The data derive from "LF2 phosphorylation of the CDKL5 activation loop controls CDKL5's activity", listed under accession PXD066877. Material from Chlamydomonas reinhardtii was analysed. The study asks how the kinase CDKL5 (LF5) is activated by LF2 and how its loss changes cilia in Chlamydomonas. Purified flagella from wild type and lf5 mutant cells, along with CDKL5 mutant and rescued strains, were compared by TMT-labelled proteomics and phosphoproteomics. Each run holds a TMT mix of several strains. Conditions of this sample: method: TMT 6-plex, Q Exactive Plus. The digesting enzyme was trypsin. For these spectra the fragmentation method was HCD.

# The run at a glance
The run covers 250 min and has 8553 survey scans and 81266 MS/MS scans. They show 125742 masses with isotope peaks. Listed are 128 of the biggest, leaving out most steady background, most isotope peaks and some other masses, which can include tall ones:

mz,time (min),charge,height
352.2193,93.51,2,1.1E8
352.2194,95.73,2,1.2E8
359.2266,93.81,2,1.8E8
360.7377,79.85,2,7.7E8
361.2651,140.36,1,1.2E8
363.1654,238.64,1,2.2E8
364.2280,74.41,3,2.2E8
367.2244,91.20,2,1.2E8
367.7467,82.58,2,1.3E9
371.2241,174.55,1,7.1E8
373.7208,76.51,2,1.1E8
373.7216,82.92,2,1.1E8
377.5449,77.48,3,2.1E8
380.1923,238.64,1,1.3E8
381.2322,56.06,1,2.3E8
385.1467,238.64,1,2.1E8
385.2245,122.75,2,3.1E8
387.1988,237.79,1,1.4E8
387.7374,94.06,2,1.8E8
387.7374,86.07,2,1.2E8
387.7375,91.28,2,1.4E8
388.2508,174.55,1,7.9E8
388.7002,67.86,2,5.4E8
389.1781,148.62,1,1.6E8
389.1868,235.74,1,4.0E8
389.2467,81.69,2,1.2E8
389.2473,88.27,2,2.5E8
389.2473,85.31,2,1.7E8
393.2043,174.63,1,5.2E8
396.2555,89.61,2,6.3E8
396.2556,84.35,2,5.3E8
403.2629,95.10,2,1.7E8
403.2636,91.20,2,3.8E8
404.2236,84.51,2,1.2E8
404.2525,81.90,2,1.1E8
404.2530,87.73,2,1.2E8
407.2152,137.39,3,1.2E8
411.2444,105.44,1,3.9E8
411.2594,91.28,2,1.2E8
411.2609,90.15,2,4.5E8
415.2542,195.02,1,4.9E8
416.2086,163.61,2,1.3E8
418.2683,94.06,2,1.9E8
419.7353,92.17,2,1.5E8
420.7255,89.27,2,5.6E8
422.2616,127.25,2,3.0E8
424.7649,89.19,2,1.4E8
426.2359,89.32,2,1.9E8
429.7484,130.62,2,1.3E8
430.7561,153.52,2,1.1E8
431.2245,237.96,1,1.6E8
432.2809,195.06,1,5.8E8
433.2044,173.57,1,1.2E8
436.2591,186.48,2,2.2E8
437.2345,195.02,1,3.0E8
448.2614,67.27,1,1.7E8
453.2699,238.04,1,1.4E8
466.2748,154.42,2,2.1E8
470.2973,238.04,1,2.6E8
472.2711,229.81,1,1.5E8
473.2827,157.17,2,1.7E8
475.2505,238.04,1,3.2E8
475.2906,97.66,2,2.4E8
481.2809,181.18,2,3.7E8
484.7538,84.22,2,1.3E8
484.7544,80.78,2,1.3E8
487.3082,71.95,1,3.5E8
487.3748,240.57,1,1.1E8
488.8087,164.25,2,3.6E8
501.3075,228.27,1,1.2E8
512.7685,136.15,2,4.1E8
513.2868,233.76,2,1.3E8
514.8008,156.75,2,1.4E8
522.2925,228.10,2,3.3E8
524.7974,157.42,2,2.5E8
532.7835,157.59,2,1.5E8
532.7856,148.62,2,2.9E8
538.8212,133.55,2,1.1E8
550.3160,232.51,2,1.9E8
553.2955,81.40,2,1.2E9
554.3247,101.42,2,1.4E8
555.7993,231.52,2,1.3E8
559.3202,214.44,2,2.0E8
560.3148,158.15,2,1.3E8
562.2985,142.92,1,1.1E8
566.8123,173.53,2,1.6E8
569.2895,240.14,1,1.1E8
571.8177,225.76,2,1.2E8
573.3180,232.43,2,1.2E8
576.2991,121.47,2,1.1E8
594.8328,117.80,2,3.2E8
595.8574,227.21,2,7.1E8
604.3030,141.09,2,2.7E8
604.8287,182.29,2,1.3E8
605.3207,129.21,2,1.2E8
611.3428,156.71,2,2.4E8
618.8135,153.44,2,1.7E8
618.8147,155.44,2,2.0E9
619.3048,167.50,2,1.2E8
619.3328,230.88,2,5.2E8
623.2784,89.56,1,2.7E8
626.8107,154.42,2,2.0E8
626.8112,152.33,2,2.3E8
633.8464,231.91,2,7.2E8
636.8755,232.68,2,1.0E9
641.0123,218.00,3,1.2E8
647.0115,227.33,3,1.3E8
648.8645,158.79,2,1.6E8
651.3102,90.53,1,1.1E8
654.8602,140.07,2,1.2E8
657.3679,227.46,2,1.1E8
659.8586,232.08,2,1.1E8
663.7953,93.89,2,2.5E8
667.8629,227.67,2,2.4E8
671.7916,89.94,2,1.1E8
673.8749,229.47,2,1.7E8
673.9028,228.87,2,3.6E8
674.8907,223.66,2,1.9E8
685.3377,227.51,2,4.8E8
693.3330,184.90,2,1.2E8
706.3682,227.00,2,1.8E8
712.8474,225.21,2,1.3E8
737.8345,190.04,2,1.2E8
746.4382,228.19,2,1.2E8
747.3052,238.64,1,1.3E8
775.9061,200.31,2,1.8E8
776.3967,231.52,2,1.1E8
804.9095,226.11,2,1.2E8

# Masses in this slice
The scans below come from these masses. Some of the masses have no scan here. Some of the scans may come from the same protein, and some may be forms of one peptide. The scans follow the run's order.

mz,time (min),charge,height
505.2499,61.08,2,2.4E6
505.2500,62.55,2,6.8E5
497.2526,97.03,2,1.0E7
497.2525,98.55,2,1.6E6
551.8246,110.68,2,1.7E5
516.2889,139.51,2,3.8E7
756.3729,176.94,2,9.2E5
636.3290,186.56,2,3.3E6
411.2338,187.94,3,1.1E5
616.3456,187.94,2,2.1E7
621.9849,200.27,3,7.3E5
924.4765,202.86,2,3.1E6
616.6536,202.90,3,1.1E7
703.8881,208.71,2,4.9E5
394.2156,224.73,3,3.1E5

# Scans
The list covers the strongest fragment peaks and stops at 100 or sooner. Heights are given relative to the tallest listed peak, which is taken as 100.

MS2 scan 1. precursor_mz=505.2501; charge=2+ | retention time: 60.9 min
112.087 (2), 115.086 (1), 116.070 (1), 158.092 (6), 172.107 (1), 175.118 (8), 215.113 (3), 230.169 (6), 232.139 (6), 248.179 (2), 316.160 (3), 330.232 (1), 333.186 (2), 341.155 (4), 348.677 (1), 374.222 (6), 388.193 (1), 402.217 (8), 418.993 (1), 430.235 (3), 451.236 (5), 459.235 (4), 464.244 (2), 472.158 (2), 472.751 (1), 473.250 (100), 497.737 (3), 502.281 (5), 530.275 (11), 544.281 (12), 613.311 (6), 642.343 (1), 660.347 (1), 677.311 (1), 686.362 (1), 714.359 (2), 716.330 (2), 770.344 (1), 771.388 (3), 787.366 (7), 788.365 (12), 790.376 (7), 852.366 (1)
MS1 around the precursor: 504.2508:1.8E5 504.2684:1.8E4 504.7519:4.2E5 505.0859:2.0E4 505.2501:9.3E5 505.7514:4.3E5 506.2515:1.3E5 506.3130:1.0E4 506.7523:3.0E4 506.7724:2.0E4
Sequence: (+229.16)-GDGAM(+15.99)TGR
ID confidence: confident, 99%
Interpreted peaks:
* 175.118 = y1
* 232.139 = y2
* 333.186 = y3
* 402.217 = b2
* 459.235 = b3
* 530.275 = b4
* 677.311 = b5
* 158.092 = y1-NH3
* 215.113 = y2-NH3
* 316.160 = y3-NH3
* 544.281 = y6-CH4SO
* 613.311 = b5-CH4SO
* 714.359 = b6-CH4SO
* 374.222 = a2
* 502.281 = a4
* 473.250 = precursor-CH4SO 2+
* 112.087 = Imm-R-NH3
* 230.169 = intact tag

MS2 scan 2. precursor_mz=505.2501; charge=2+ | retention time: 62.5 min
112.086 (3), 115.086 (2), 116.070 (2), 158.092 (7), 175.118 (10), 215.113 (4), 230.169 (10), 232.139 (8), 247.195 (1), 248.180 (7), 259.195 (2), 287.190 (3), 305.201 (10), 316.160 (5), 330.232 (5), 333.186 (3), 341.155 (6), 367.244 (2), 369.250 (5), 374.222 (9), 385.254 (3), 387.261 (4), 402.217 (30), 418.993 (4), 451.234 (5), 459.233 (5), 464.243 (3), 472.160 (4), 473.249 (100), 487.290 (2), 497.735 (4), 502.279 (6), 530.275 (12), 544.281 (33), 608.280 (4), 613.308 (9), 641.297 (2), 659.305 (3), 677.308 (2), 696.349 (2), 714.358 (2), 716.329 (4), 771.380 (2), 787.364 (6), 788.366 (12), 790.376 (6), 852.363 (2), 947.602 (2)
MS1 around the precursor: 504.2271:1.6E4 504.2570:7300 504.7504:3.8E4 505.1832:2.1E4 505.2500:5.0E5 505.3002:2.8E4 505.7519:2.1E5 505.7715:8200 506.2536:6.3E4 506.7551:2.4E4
The same precursor as scan 1, but 2 min later. Shared peaks include that scan's b2, b3, b4, b5, y1, y2 and y3.
Sequence: (+229.16)-GDGAM(+15.99)TGR
ID confidence: confident, 99%
Interpreted peaks:
* 175.118 = y1
* 232.139 = y2
* 333.186 = y3
* 608.280 = y6
* 287.190 = b1
* 402.217 = b2
* 459.233 = b3
* 530.275 = b4
* 677.308 = b5
* 158.092 = y1-NH3
* 215.113 = y2-NH3
* 316.160 = y3-NH3
* 544.281 = y6-CH4SO
* 659.305 = y7-CH4SO
* 613.308 = b5-CH4SO
* 714.358 = b6-CH4SO
* 771.380 = b7-CH4SO
* 259.195 = a1
* 374.222 = a2
* 502.279 = a4
* 473.249 = precursor-CH4SO 2+
* 112.086 = Imm-R-NH3
* 230.169 = intact tag

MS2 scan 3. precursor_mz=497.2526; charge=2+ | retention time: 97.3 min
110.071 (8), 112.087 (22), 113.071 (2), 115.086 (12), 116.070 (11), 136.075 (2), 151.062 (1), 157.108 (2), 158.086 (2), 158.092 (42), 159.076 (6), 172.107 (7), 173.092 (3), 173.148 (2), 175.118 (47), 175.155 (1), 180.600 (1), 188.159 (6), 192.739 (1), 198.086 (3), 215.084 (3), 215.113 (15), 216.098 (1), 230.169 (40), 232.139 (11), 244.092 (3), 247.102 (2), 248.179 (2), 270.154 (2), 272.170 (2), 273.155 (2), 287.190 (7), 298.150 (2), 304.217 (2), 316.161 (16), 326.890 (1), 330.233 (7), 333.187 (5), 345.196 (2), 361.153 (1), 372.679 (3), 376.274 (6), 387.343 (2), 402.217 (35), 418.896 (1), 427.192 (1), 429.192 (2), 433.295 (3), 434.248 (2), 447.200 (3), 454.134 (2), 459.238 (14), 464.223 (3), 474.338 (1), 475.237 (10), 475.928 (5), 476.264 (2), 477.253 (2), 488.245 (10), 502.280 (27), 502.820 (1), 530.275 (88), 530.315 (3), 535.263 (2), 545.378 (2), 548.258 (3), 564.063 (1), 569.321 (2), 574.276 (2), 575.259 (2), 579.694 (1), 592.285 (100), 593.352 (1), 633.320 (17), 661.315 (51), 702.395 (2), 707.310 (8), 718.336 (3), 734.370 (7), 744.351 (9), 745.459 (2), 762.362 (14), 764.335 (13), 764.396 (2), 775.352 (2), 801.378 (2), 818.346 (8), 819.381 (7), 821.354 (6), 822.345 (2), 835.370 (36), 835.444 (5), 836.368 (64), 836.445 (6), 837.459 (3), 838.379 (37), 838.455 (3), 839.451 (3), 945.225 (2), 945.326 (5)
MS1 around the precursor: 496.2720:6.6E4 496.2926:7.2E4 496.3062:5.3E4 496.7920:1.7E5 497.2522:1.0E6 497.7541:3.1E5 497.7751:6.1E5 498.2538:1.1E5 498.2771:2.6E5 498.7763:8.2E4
Against scan 1, the neutral mass is about 16.00 Da lighter. Shared peaks include scan 1's b2, b3, b4, y1, y2 and y3. Shifted by that mass: that scan's b5 to 661.315.
Sequence: (+229.16)-GDGAMTGR
ID confidence: confident, 99%
Interpreted peaks:
* 175.118 = y1
* 232.139 = y2
* 333.187 = y3
* 464.223 = y4
* 535.263 = y5
* 592.285 = y6
* 707.310 = y7
* 287.190 = b1
* 402.217 = b2
* 459.238 = b3
* 530.275 = b4
* 661.315 = b5
* 762.362 = b6
* 819.381 = b7
* 157.108 = y1-H2O
* 158.092 = y1-NH3
* 215.113 = y2-NH3
* 316.161 = y3-NH3
* 447.200 = y4-NH3
* 574.276 = y6-H2O
* 575.259 = y6-NH3
* 744.351 = b6-H2O
* 801.378 = b7-H2O
* 502.280 = a4
* 633.320 = a5
* 734.370 = a6
* 488.245 = precursor-H2O 2+
* 159.076 = int. TG
* 244.092 = int. DGA
* 361.153 = int. GAMT
* 112.087 = Imm-R-NH3
* 230.169 = intact tag

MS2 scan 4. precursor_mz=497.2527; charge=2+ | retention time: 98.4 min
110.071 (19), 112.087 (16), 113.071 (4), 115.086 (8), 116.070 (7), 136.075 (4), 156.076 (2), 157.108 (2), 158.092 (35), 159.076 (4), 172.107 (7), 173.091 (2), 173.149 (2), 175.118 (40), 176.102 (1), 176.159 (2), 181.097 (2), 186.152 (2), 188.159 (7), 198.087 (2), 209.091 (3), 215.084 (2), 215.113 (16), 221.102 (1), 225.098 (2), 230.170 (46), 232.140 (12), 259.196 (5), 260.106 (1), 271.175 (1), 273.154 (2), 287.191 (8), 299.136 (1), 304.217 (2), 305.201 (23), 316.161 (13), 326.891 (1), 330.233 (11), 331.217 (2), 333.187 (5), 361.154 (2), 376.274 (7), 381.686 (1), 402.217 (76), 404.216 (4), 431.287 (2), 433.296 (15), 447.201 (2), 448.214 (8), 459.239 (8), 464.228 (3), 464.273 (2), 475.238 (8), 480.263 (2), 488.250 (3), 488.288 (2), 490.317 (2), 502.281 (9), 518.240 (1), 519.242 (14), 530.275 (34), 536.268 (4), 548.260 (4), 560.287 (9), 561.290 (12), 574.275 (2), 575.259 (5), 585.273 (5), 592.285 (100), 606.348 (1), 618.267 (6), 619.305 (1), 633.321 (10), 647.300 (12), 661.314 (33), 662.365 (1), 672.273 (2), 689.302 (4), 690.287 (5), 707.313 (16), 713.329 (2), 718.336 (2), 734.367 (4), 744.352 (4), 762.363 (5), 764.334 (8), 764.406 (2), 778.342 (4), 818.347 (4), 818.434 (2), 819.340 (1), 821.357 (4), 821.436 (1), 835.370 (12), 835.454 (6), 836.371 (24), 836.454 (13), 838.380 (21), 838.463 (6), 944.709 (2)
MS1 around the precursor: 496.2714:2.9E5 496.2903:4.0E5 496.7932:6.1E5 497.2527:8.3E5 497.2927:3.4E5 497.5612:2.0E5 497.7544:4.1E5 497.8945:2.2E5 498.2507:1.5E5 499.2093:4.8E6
The same precursor as scan 3. The peaks in common include that scan's b5, b6, y1, y2, y3, y4, y6 and y7.
Sequence: (+229.16)-GDGAMTGR
ID confidence: confident, 99%
Interpreted peaks:
* 175.118 = y1
* 232.140 = y2
* 333.187 = y3
* 464.228 = y4
* 592.285 = y6
* 707.313 = y7
* 287.191 = b1
* 402.217 = b2
* 459.239 = b3
* 530.275 = b4
* 661.314 = b5
* 762.363 = b6
* 157.108 = y1-H2O
* 158.092 = y1-NH3
* 215.113 = y2-NH3
* 316.161 = y3-NH3
* 447.201 = y4-NH3
* 518.240 = y5-NH3
* 574.275 = y6-H2O
* 575.259 = y6-NH3
* 689.302 = y7-H2O
* 690.287 = y7-NH3
* 744.352 = b6-H2O
* 259.196 = a1
* 502.281 = a4
* 633.321 = a5
* 734.367 = a6
* 488.250 = precursor-H2O 2+
* 159.076 = int. TG
* 260.106 = int. GAM
* 361.154 = int. GAMT
* 112.087 = Imm-R-NH3
* 230.170 = intact tag

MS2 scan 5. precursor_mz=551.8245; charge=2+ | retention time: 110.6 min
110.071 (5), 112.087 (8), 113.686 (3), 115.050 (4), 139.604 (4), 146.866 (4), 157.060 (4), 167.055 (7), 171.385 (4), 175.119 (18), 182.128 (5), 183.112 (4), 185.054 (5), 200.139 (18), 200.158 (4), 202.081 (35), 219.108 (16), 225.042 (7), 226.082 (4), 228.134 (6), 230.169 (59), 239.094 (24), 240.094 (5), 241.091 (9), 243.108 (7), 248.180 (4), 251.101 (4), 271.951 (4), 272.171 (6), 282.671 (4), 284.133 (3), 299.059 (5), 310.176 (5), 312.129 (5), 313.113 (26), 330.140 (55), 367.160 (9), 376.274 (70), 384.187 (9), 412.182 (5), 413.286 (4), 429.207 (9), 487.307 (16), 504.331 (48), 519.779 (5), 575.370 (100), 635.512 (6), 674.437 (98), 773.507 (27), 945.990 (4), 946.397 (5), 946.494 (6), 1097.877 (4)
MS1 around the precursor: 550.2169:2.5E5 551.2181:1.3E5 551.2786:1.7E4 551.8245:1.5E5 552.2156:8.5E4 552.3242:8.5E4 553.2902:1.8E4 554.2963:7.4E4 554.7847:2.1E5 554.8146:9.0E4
Sequence: SNQVVAQK(+229.16)
ID confidence: confident, 99%
Interpreted peaks:
* 376.274 = y1
* 504.331 = y2
* 575.370 = y3
* 674.437 = y4
* 773.507 = y5
* 202.081 = b2
* 330.140 = b3
* 429.207 = b4
* 487.307 = y2-NH3
* 185.054 = b2-NH3
* 312.129 = b3-H2O
* 313.113 = b3-NH3
* 412.182 = b4-NH3
* 200.139 = int. QV-CO
* 228.134 = int. QV
* 243.108 = int. NQ
* 230.169 = intact tag

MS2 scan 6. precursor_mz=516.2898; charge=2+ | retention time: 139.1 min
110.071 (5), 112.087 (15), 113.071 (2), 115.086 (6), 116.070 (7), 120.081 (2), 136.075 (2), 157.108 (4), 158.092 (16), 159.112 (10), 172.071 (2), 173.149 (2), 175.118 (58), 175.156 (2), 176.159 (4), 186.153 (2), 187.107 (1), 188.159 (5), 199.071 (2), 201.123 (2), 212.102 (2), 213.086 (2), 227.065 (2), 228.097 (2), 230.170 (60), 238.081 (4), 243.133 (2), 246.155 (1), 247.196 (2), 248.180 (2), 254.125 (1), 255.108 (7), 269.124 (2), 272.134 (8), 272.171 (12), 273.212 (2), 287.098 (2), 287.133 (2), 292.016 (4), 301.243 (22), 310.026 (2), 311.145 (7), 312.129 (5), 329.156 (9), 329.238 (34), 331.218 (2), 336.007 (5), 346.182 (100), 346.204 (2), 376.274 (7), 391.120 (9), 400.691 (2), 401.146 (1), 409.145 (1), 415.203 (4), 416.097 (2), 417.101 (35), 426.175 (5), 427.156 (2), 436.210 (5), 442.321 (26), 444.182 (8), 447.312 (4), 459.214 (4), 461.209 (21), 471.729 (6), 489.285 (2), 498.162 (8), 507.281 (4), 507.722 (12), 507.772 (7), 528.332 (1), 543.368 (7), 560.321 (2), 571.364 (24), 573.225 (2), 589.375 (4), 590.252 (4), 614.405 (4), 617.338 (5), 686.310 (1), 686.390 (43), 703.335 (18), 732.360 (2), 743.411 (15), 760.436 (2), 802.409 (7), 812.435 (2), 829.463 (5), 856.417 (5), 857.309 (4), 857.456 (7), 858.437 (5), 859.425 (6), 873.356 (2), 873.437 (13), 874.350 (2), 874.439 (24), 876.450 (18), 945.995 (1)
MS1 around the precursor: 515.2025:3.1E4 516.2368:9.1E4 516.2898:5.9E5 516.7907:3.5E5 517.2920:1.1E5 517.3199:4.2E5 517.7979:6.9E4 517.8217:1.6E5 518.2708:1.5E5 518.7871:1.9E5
Sequence: (+229.16)-VLEN(+0.98)GNR
ID confidence: confident, 99%
Interpreted peaks:
* 175.118 = y1
* 346.182 = y3
* 461.209 = y4
* 590.252 = y5
* 703.335 = y6
* 329.238 = b1
* 442.321 = b2
* 571.364 = b3
* 686.390 = b4
* 743.411 = b5
* 857.456 = b6
* 157.108 = y1-H2O
* 158.092 = y1-NH3
* 272.134 = y2-NH3
* 329.156 = y3-NH3
* 444.182 = y4-NH3
* 573.225 = y5-NH3
* 686.310 = y6-NH3
* 301.243 = a1
* 543.368 = a3
* 829.463 = a6
* 507.281 = precursor-H2O 2+
* 507.772 = precursor-NH3 2+
* 172.071 = int. GN
* 243.133 = int. LE
* 287.098 = int. N(+0.98)GN
* 112.087 = Imm-R-NH3
* 230.170 = intact tag

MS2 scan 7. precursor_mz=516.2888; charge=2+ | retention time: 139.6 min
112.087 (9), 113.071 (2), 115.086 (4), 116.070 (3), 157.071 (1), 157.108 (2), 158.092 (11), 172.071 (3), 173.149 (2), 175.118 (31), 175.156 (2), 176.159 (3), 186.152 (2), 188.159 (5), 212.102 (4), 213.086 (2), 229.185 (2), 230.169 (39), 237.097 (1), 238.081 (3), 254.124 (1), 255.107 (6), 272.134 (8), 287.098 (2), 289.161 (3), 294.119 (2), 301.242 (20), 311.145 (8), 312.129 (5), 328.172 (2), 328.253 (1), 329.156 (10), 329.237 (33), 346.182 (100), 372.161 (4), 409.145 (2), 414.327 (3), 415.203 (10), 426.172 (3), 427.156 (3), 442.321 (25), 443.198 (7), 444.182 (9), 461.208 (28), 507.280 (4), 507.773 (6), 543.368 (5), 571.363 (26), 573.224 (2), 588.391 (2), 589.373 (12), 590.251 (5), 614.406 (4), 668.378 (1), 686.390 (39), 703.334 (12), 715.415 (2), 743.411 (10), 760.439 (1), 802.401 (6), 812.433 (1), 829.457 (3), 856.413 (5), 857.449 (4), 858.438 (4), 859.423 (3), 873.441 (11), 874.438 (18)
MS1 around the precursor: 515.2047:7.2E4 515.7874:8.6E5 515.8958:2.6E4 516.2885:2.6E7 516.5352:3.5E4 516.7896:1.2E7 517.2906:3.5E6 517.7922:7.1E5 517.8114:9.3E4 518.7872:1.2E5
Same precursor as scan 6. Recurring here: scan 6's b4, b5, b6, y1, y3, y4, y5 and y6.
Sequence: (+229.16)-VLEN(+0.98)GNR
ID confidence: confident, 99%
Interpreted peaks:
* 175.118 = y1
* 289.161 = y2
* 346.182 = y3
* 461.208 = y4
* 590.251 = y5
* 703.334 = y6
* 329.237 = b1
* 442.321 = b2
* 571.363 = b3
* 686.390 = b4
* 743.411 = b5
* 857.449 = b6
* 157.108 = y1-H2O
* 158.092 = y1-NH3
* 272.134 = y2-NH3
* 328.172 = y3-H2O
* 329.156 = y3-NH3
* 443.198 = y4-H2O
* 444.182 = y4-NH3
* 573.224 = y5-NH3
* 668.378 = b4-H2O
* 301.242 = a1
* 414.327 = a2
* 543.368 = a3
* 715.415 = a5
* 829.457 = a6
* 507.280 = precursor-H2O 2+
* 507.773 = precursor-NH3 2+
* 172.071 = int. GN
* 287.098 = int. N(+0.98)GN
* 112.087 = Imm-R-NH3
* 230.169 = intact tag

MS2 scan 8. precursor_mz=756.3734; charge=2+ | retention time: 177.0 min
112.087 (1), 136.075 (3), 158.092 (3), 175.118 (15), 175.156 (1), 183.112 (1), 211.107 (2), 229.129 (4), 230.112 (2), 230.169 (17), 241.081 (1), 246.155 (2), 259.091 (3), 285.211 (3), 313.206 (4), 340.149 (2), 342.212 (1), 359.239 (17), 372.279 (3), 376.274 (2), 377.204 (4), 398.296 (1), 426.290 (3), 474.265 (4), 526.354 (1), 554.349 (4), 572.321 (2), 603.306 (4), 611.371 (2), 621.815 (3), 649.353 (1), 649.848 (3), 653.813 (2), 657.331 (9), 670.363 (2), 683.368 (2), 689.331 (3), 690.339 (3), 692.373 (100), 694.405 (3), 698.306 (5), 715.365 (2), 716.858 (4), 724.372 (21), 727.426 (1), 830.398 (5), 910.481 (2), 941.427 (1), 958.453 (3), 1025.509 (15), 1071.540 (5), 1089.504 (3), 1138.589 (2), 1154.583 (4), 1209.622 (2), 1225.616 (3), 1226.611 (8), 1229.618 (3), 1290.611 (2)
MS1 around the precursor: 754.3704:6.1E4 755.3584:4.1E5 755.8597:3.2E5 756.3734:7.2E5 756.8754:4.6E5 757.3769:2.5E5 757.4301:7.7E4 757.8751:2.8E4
Sequence: (+229.16)-M(+15.99)LQGM(+15.99)SEDLAR
ID confidence: confident, 99%
Interpreted peaks:
* 175.118 = y1
* 246.155 = y2
* 359.239 = y3
* 474.265 = y4
* 603.306 = y5
* 690.339 = y6
* 377.204 = b1
* 158.092 = y1-NH3
* 229.129 = y2-NH3
* 342.212 = y3-NH3
* 830.398 = y8-CH4SO
* 958.453 = y9-CH4SO
* 1071.540 = y10-CH4SO
* 426.290 = b2-CH4SO
* 554.349 = b3-CH4SO
* 611.371 = b4-CH4SO
* 1089.504 = b8-CH4SO
* 724.372 = precursor-CH4SO 2+
* 112.087 = Imm-R-NH3
* 230.169 = intact tag

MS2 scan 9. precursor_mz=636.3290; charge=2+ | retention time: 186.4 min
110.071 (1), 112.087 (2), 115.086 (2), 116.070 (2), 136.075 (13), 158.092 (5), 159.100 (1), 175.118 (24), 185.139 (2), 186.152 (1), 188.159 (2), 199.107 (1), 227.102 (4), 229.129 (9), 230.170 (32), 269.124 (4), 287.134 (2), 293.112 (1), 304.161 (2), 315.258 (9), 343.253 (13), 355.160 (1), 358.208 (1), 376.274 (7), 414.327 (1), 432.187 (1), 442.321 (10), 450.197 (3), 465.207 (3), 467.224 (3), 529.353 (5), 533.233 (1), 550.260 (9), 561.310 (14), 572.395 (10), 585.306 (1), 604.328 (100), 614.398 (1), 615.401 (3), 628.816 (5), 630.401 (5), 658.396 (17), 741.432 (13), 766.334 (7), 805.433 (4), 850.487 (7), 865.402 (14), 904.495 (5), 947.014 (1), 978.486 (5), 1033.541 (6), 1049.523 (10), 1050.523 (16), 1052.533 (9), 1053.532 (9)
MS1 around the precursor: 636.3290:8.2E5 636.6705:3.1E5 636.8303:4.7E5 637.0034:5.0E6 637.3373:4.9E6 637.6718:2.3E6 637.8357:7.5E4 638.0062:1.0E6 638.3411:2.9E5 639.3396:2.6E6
Sequence: (+229.16)-IVSEM(+15.99)YER
ID confidence: confident, 99%
Interpreted peaks:
* 175.118 = y1
* 304.161 = y2
* 467.224 = y3
* 465.207 = y7 2+
* 343.253 = b1
* 442.321 = b2
* 529.353 = b3
* 658.396 = b4
* 805.433 = b5
* 158.092 = y1-NH3
* 287.134 = y2-NH3
* 450.197 = y3-NH3
* 550.260 = y4-CH4SO
* 766.334 = y6-CH4SO
* 865.402 = y7-CH4SO
* 741.432 = b5-CH4SO
* 904.495 = b6-CH4SO
* 1033.541 = b7-CH4SO
* 315.258 = a1
* 414.327 = a2
* 630.401 = a4
* 604.328 = precursor-CH4SO 2+
* 112.087 = Imm-R-NH3
* 136.075 = Imm-Y
* 230.170 = intact tag

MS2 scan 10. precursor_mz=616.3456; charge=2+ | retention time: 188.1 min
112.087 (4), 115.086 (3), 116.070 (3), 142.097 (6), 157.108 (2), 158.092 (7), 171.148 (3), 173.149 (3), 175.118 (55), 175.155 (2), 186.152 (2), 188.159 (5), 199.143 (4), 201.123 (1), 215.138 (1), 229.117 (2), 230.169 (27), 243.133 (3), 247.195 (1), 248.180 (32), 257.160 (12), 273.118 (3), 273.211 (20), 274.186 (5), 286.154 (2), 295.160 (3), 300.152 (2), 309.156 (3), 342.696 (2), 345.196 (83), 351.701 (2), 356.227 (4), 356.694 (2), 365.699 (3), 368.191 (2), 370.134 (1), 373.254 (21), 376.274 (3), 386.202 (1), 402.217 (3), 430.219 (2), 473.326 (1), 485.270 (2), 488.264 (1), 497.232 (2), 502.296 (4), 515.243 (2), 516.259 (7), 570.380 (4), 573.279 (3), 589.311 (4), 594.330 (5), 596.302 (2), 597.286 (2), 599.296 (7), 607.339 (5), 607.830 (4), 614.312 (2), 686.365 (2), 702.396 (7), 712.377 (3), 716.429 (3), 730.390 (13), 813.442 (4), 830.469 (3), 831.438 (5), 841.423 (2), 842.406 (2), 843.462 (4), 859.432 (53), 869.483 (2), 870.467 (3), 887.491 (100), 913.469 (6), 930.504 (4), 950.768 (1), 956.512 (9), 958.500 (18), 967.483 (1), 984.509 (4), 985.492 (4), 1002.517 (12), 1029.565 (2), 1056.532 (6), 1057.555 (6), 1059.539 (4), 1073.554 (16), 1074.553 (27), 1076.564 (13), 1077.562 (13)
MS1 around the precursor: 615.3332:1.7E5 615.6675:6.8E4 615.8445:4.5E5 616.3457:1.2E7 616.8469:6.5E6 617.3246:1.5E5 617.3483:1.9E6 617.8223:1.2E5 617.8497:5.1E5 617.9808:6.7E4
Sequence: (+229.16)-N(+0.98)GNTIEVVR
ID confidence: confident, 99%
Interpreted peaks:
* 175.118 = y1
* 274.186 = y2
* 373.254 = y3
* 502.296 = y4
* 716.429 = y6
* 830.469 = y7
* 887.491 = y8
* 345.196 = b1
* 402.217 = b2
* 516.259 = b3
* 730.390 = b5
* 859.432 = b6
* 958.500 = b7
* 157.108 = y1-H2O
* 158.092 = y1-NH3
* 257.160 = y2-NH3
* 356.227 = y3-NH3
* 485.270 = y4-NH3
* 813.442 = y7-NH3
* 869.483 = y8-H2O
* 870.467 = y8-NH3
* 599.296 = b4-H2O
* 712.377 = b5-H2O
* 841.423 = b6-H2O
* 842.406 = b6-NH3
* 488.264 = a3
* 702.396 = a5
* 831.438 = a6
* 930.504 = a7
* 607.339 = precursor-H2O 2+
* 607.830 = precursor-NH3 2+
* 171.148 = int. VV-CO
* 199.143 = int. VV
* 201.123 = int. EV-CO
* 215.138 = int. TI
* 229.117 = int. EV
* 243.133 = int. IE
* 273.118 = int. GNT
* 386.202 = int. GNTI
* 112.087 = Imm-R-NH3
* 230.169 = intact tag

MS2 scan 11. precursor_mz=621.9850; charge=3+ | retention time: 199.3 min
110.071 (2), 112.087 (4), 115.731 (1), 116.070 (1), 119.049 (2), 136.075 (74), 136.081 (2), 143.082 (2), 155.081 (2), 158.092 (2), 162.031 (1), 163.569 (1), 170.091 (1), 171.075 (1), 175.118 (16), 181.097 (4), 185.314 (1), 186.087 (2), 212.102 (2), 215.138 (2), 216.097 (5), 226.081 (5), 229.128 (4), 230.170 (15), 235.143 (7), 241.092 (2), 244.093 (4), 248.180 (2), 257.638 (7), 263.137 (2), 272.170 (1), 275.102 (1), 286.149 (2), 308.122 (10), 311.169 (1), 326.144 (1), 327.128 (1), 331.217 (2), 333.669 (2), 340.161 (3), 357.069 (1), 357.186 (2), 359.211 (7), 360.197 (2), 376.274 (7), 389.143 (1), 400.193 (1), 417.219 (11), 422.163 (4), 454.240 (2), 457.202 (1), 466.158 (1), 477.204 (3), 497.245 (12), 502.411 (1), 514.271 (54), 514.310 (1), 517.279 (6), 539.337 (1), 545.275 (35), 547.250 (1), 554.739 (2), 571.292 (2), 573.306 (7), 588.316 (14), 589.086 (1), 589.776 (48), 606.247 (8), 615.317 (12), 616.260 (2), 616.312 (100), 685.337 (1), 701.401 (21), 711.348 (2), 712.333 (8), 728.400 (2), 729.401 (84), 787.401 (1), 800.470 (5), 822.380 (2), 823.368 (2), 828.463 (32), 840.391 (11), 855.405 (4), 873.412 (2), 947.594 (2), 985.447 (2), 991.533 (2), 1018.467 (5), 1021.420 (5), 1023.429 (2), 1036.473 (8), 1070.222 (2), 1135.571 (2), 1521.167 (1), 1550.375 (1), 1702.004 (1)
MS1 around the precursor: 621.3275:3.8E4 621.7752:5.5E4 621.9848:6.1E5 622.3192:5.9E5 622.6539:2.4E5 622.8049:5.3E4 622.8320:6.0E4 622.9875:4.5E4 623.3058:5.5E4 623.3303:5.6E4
Sequence: not identified

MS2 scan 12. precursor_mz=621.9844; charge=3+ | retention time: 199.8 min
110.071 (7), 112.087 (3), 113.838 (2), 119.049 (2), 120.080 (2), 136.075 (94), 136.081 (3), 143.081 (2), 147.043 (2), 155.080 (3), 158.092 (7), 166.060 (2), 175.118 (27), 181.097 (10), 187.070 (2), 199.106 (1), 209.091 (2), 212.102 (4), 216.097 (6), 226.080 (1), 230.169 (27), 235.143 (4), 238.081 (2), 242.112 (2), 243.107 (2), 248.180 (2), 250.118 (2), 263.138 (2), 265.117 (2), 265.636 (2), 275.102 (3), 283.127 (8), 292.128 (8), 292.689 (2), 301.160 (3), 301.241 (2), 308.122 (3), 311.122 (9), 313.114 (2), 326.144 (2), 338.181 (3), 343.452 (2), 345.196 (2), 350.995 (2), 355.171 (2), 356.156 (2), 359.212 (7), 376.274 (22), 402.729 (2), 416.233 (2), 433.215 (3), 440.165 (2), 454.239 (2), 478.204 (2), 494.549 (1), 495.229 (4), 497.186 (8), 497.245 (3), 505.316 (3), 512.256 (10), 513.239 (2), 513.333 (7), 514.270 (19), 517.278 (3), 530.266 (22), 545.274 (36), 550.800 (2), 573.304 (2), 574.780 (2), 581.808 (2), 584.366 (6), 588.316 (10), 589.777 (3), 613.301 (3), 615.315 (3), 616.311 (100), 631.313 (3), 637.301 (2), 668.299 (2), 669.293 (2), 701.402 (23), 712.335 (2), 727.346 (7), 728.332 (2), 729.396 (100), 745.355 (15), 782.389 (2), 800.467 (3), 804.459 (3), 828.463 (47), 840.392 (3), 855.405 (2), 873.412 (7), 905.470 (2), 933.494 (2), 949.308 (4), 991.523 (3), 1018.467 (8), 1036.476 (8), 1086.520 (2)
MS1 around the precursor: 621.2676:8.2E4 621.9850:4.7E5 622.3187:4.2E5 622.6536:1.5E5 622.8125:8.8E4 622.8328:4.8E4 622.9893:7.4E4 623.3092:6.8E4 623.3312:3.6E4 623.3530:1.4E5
Sequence: (+229.16)-EGEAIVYQNTP(+15.99)GGQR
ID confidence: possible, 40%
Other contenders: something unlisted (possible, 60%)
Interpreted peaks:
* 175.118 = y1
* 530.266 = y5
* 265.636 = y5 2+
* 631.313 = y6
* 745.355 = y7
* 873.412 = y8
* 1036.476 = y9
* 359.212 = b1
* 416.233 = b2
* 545.274 = b3
* 616.311 = b4
* 729.396 = b5
* 828.463 = b6
* 991.523 = b7
* 158.092 = y1-NH3
* 513.239 = y5-NH3
* 613.301 = y6-H2O
* 727.346 = y7-H2O
* 728.332 = y7-NH3
* 855.405 = y8-H2O
* 1018.467 = y9-H2O
* 517.278 = a3
* 588.316 = a4
* 701.402 = a5
* 800.467 = a6
* 187.070 = int. GE
* 216.097 = int. NT
* 235.143 = int. VY-CO
* 243.107 = int. QN
* 263.138 = int. VY
* 292.128 = int. YQ
* 356.156 = int. P(+15.99)GGQ
* 112.087 = Imm-R-NH3
* 136.075 = Imm-Y
* 230.169 = intact tag

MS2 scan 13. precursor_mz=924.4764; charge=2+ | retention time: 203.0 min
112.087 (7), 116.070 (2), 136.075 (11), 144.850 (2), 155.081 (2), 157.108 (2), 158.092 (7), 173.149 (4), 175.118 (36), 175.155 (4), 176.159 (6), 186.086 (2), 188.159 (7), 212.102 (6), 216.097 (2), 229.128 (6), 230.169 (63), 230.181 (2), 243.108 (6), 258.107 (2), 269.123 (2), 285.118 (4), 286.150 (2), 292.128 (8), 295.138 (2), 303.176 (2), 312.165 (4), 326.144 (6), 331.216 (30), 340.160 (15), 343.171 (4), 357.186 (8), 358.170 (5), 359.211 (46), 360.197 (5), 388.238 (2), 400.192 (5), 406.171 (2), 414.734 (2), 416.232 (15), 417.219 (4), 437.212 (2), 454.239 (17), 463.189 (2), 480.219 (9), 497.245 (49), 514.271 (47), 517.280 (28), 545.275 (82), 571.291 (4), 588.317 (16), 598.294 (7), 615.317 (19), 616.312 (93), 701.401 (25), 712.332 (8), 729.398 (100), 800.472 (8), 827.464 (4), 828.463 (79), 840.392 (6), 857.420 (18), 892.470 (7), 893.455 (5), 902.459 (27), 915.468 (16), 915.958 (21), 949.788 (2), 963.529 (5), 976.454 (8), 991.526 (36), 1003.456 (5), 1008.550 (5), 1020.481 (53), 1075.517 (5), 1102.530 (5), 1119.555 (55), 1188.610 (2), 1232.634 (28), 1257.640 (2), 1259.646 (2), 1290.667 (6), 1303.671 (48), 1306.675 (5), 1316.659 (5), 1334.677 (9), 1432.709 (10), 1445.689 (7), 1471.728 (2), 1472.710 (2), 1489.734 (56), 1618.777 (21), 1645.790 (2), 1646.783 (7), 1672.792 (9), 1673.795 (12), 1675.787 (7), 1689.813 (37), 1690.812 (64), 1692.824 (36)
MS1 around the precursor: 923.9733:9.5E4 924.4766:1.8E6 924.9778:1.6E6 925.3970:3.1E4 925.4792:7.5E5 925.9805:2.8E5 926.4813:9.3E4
Sequence: (+229.16)-EGEAIVYQNTPGGQR
ID confidence: confident, 99%
Interpreted peaks:
* 175.118 = y1
* 303.176 = y2
* 360.197 = y3
* 417.219 = y4
* 514.271 = y5
* 615.317 = y6
* 857.420 = y8
* 1020.481 = y9
* 1119.555 = y10
* 1232.634 = y11
* 1303.671 = y12
* 1432.709 = y13
* 1489.734 = y14
* 359.211 = b1
* 416.232 = b2
* 545.275 = b3
* 616.312 = b4
* 729.398 = b5
* 828.463 = b6
* 991.526 = b7
* 1334.677 = b10
* 157.108 = y1-H2O
* 158.092 = y1-NH3
* 286.150 = y2-NH3
* 343.171 = y3-NH3
* 400.192 = y4-NH3
* 497.245 = y5-NH3
* 712.332 = y7-NH3
* 840.392 = y8-NH3
* 1003.456 = y9-NH3
* 1102.530 = y10-NH3
* 1472.710 = y14-NH3
* 1316.659 = b10-H2O
* 1471.728 = b12-NH3
* 331.216 = a1
* 388.238 = a2
* 517.280 = a3
* 588.317 = a4
* 701.401 = a5
* 800.472 = a6
* 963.529 = a7
* 1306.675 = a10
* 915.468 = precursor-H2O 2+
* 915.958 = precursor-NH3 2+
* 155.081 = int. PG
* 186.086 = int. GQ
* 212.102 = int. PGG
* 216.097 = int. NT
* 243.108 = int. QN
* 258.107 = int. GEA
* 292.128 = int. YQ
* 340.160 = int. PGGQ
* 406.171 = int. YQN
* 112.087 = Imm-R-NH3
* 136.075 = Imm-Y
* 230.169 = intact tag

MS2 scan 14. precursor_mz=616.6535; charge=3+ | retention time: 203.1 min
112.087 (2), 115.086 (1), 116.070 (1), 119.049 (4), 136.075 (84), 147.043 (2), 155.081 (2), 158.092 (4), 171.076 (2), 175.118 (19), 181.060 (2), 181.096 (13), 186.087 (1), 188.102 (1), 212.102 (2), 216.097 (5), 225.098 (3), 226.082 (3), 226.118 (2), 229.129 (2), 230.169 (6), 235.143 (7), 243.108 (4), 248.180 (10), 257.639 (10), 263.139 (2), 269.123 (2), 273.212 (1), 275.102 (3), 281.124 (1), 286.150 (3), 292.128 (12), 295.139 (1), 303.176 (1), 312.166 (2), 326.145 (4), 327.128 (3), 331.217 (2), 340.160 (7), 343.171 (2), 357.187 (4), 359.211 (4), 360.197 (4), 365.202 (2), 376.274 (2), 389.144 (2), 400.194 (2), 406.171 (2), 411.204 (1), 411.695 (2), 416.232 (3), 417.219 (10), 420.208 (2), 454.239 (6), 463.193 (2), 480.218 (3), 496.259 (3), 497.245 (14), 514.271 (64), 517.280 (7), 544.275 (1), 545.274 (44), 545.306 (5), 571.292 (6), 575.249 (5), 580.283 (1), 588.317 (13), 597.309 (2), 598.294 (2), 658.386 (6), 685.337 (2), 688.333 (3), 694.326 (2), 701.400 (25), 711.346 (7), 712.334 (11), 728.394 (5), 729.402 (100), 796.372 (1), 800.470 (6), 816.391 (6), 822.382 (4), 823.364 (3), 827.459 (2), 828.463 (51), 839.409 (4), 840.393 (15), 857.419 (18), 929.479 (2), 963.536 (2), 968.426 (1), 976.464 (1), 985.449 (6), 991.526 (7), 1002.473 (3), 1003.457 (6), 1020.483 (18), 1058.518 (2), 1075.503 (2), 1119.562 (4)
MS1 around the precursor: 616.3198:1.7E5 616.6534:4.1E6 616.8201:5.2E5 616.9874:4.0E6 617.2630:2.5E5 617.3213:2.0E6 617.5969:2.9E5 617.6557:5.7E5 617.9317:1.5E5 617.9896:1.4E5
Same neutral mass as scan 13, in a different charge state and at about the same time. The peaks in common include scan 13's b7, y1, y2, y3, y4, y5, y8 and y9.
Sequence: (+229.16)-EGEAIVYQNTPGGQR
ID confidence: confident, 99%
Interpreted peaks:
* 175.118 = y1
* 303.176 = y2
* 360.197 = y3
* 417.219 = y4
* 514.271 = y5
* 257.639 = y5 2+
* 857.419 = y8
* 1020.483 = y9
* 359.211 = b1
* 416.232 = b2
* 545.274 = b3
* 729.402 = b5
* 828.463 = b6
* 991.526 = b7
* 158.092 = y1-NH3
* 286.150 = y2-NH3
* 343.171 = y3-NH3
* 400.194 = y4-NH3
* 497.245 = y5-NH3
* 597.309 = y6-H2O
* 711.346 = y7-H2O
* 712.334 = y7-NH3
* 839.409 = y8-H2O
* 840.393 = y8-NH3
* 420.208 = y8-H2O 2+
* 1002.473 = y9-H2O
* 1003.457 = y9-NH3
* 331.217 = a1
* 517.280 = a3
* 701.400 = a5
* 800.470 = a6
* 963.536 = a7
* 155.081 = int. PG
* 186.087 = int. GQ
* 188.102 = int. NT-CO
* 212.102 = int. PGG
* 216.097 = int. NT
* 235.143 = int. VY-CO
* 243.108 = int. QN
* 263.139 = int. VY
* 292.128 = int. YQ
* 340.160 = int. PGGQ
* 406.171 = int. YQN
* 112.087 = Imm-R-NH3
* 136.075 = Imm-Y
* 230.169 = intact tag

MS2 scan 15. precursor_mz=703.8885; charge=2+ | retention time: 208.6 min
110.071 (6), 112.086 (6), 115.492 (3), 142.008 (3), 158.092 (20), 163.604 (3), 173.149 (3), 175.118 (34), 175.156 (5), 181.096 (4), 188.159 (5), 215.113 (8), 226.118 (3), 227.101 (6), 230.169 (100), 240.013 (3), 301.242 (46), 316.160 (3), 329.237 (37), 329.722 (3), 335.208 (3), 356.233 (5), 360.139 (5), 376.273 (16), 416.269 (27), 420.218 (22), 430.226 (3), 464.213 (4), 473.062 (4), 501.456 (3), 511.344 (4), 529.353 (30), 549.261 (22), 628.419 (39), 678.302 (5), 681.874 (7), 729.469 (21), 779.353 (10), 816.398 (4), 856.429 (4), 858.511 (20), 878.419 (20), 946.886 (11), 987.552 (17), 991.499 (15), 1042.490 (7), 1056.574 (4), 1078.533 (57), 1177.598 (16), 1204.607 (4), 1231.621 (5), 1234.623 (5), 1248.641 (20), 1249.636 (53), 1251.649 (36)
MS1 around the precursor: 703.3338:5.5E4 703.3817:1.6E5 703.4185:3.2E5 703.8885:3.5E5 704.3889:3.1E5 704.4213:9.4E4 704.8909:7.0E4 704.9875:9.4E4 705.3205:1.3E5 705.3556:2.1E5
Sequence: (+229.16)-VSIVTEESTGR
ID confidence: confident, 99%
Interpreted peaks:
* 175.118 = y1
* 420.218 = y4
* 549.261 = y5
* 678.302 = y6
* 779.353 = y7
* 878.419 = y8
* 991.499 = y9
* 1078.533 = y10
* 329.237 = b1
* 416.269 = b2
* 529.353 = b3
* 628.419 = b4
* 729.469 = b5
* 858.511 = b6
* 987.552 = b7
* 158.092 = y1-NH3
* 215.113 = y2-NH3
* 316.160 = y3-NH3
* 511.344 = b3-H2O
* 1056.574 = b8-H2O
* 301.242 = a1
* 360.139 = int. TEE
* 112.086 = Imm-R-NH3
* 230.169 = intact tag

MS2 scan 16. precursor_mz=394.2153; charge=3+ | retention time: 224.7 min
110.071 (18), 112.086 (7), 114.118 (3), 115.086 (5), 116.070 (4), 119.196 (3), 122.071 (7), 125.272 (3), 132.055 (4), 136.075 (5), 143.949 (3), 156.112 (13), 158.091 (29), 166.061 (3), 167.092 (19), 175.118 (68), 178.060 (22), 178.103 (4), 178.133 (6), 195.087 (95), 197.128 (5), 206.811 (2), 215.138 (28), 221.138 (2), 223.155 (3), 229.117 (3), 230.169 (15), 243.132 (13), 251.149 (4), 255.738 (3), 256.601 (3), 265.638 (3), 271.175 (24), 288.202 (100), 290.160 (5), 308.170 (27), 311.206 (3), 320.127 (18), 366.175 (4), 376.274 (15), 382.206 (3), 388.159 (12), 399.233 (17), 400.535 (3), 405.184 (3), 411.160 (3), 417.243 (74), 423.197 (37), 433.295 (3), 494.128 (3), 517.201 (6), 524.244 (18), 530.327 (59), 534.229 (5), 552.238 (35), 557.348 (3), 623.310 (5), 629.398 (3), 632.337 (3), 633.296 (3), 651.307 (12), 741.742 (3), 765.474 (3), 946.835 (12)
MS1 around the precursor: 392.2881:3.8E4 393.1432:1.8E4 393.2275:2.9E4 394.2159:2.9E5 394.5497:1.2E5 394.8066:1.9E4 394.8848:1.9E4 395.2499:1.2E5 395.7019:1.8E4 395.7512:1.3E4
Sequence: GHLDEVLELR
ID confidence: confident, 99%
Interpreted peaks:
* 175.118 = y1
* 288.202 = y2
* 417.243 = y3
* 530.327 = y4
* 629.398 = y5
* 195.087 = b2
* 308.170 = b3
* 423.197 = b4
* 552.238 = b5
* 651.307 = b6
* 158.091 = y1-NH3
* 271.175 = y2-NH3
* 399.233 = y3-H2O
* 290.160 = b3-H2O
* 405.184 = b4-H2O
* 534.229 = b5-H2O
* 633.296 = b6-H2O
* 167.092 = a2
* 524.244 = a5
* 623.310 = a6
* 215.138 = int. LE-CO
* 223.155 = int. HL-CO
* 229.117 = int. LD
* 243.132 = int. LE
* 251.149 = int. HL
* 366.175 = int. HLD
* 110.071 = Imm-H
* 112.086 = Imm-R-NH3

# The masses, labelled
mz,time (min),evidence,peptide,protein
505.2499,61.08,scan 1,(+229.16)-GDGAM(+15.99)TGR,CL-PK2
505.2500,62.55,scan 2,(+229.16)-GDGAM(+15.99)TGR,CL-PK2
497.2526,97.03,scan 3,(+229.16)-GDGAMTGR,CL-PK2
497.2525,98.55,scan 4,(+229.16)-GDGAMTGR,CL-PK2
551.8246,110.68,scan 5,SNQVVAQK(+229.16),CL-PK2
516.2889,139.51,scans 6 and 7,(+229.16)-VLEN(+0.98)GNR,CL-PK2
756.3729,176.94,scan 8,(+229.16)-M(+15.99)LQGM(+15.99)SEDLAR,CL-PK2
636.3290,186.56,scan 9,(+229.16)-IVSEM(+15.99)YER,CL-PK2
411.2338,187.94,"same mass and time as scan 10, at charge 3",(+229.16)-N(+0.98)GNTIEVVR,CL-PK2
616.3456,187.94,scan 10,(+229.16)-N(+0.98)GNTIEVVR,CL-PK2
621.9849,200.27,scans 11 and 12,(+229.16)-EGEAIVYQNTP(+15.99)GGQR (only a guess),"CL-PK2, if the peptide is right"
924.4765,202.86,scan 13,(+229.16)-EGEAIVYQNTPGGQR,CL-PK2
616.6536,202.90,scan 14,(+229.16)-EGEAIVYQNTPGGQR,CL-PK2
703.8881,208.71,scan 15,(+229.16)-VSIVTEESTGR,CL-PK2
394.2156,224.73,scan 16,GHLDEVLELR,CL-PK2

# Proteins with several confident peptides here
- Scans 1, 2, 3, 4, 5, 6, 7, 8, 9, 10, 13, 14, 15 and 16: 9 peptides of cGMP-dependent protein kinase (CL-PK2, Q9FXQ0). These scans cover residues 8-15, 69-76, 224-238, 296-303, 331-339, 342-351, 388-398, 488-498 and 544-550 of its 718 residues. Scan 12 may belong here too.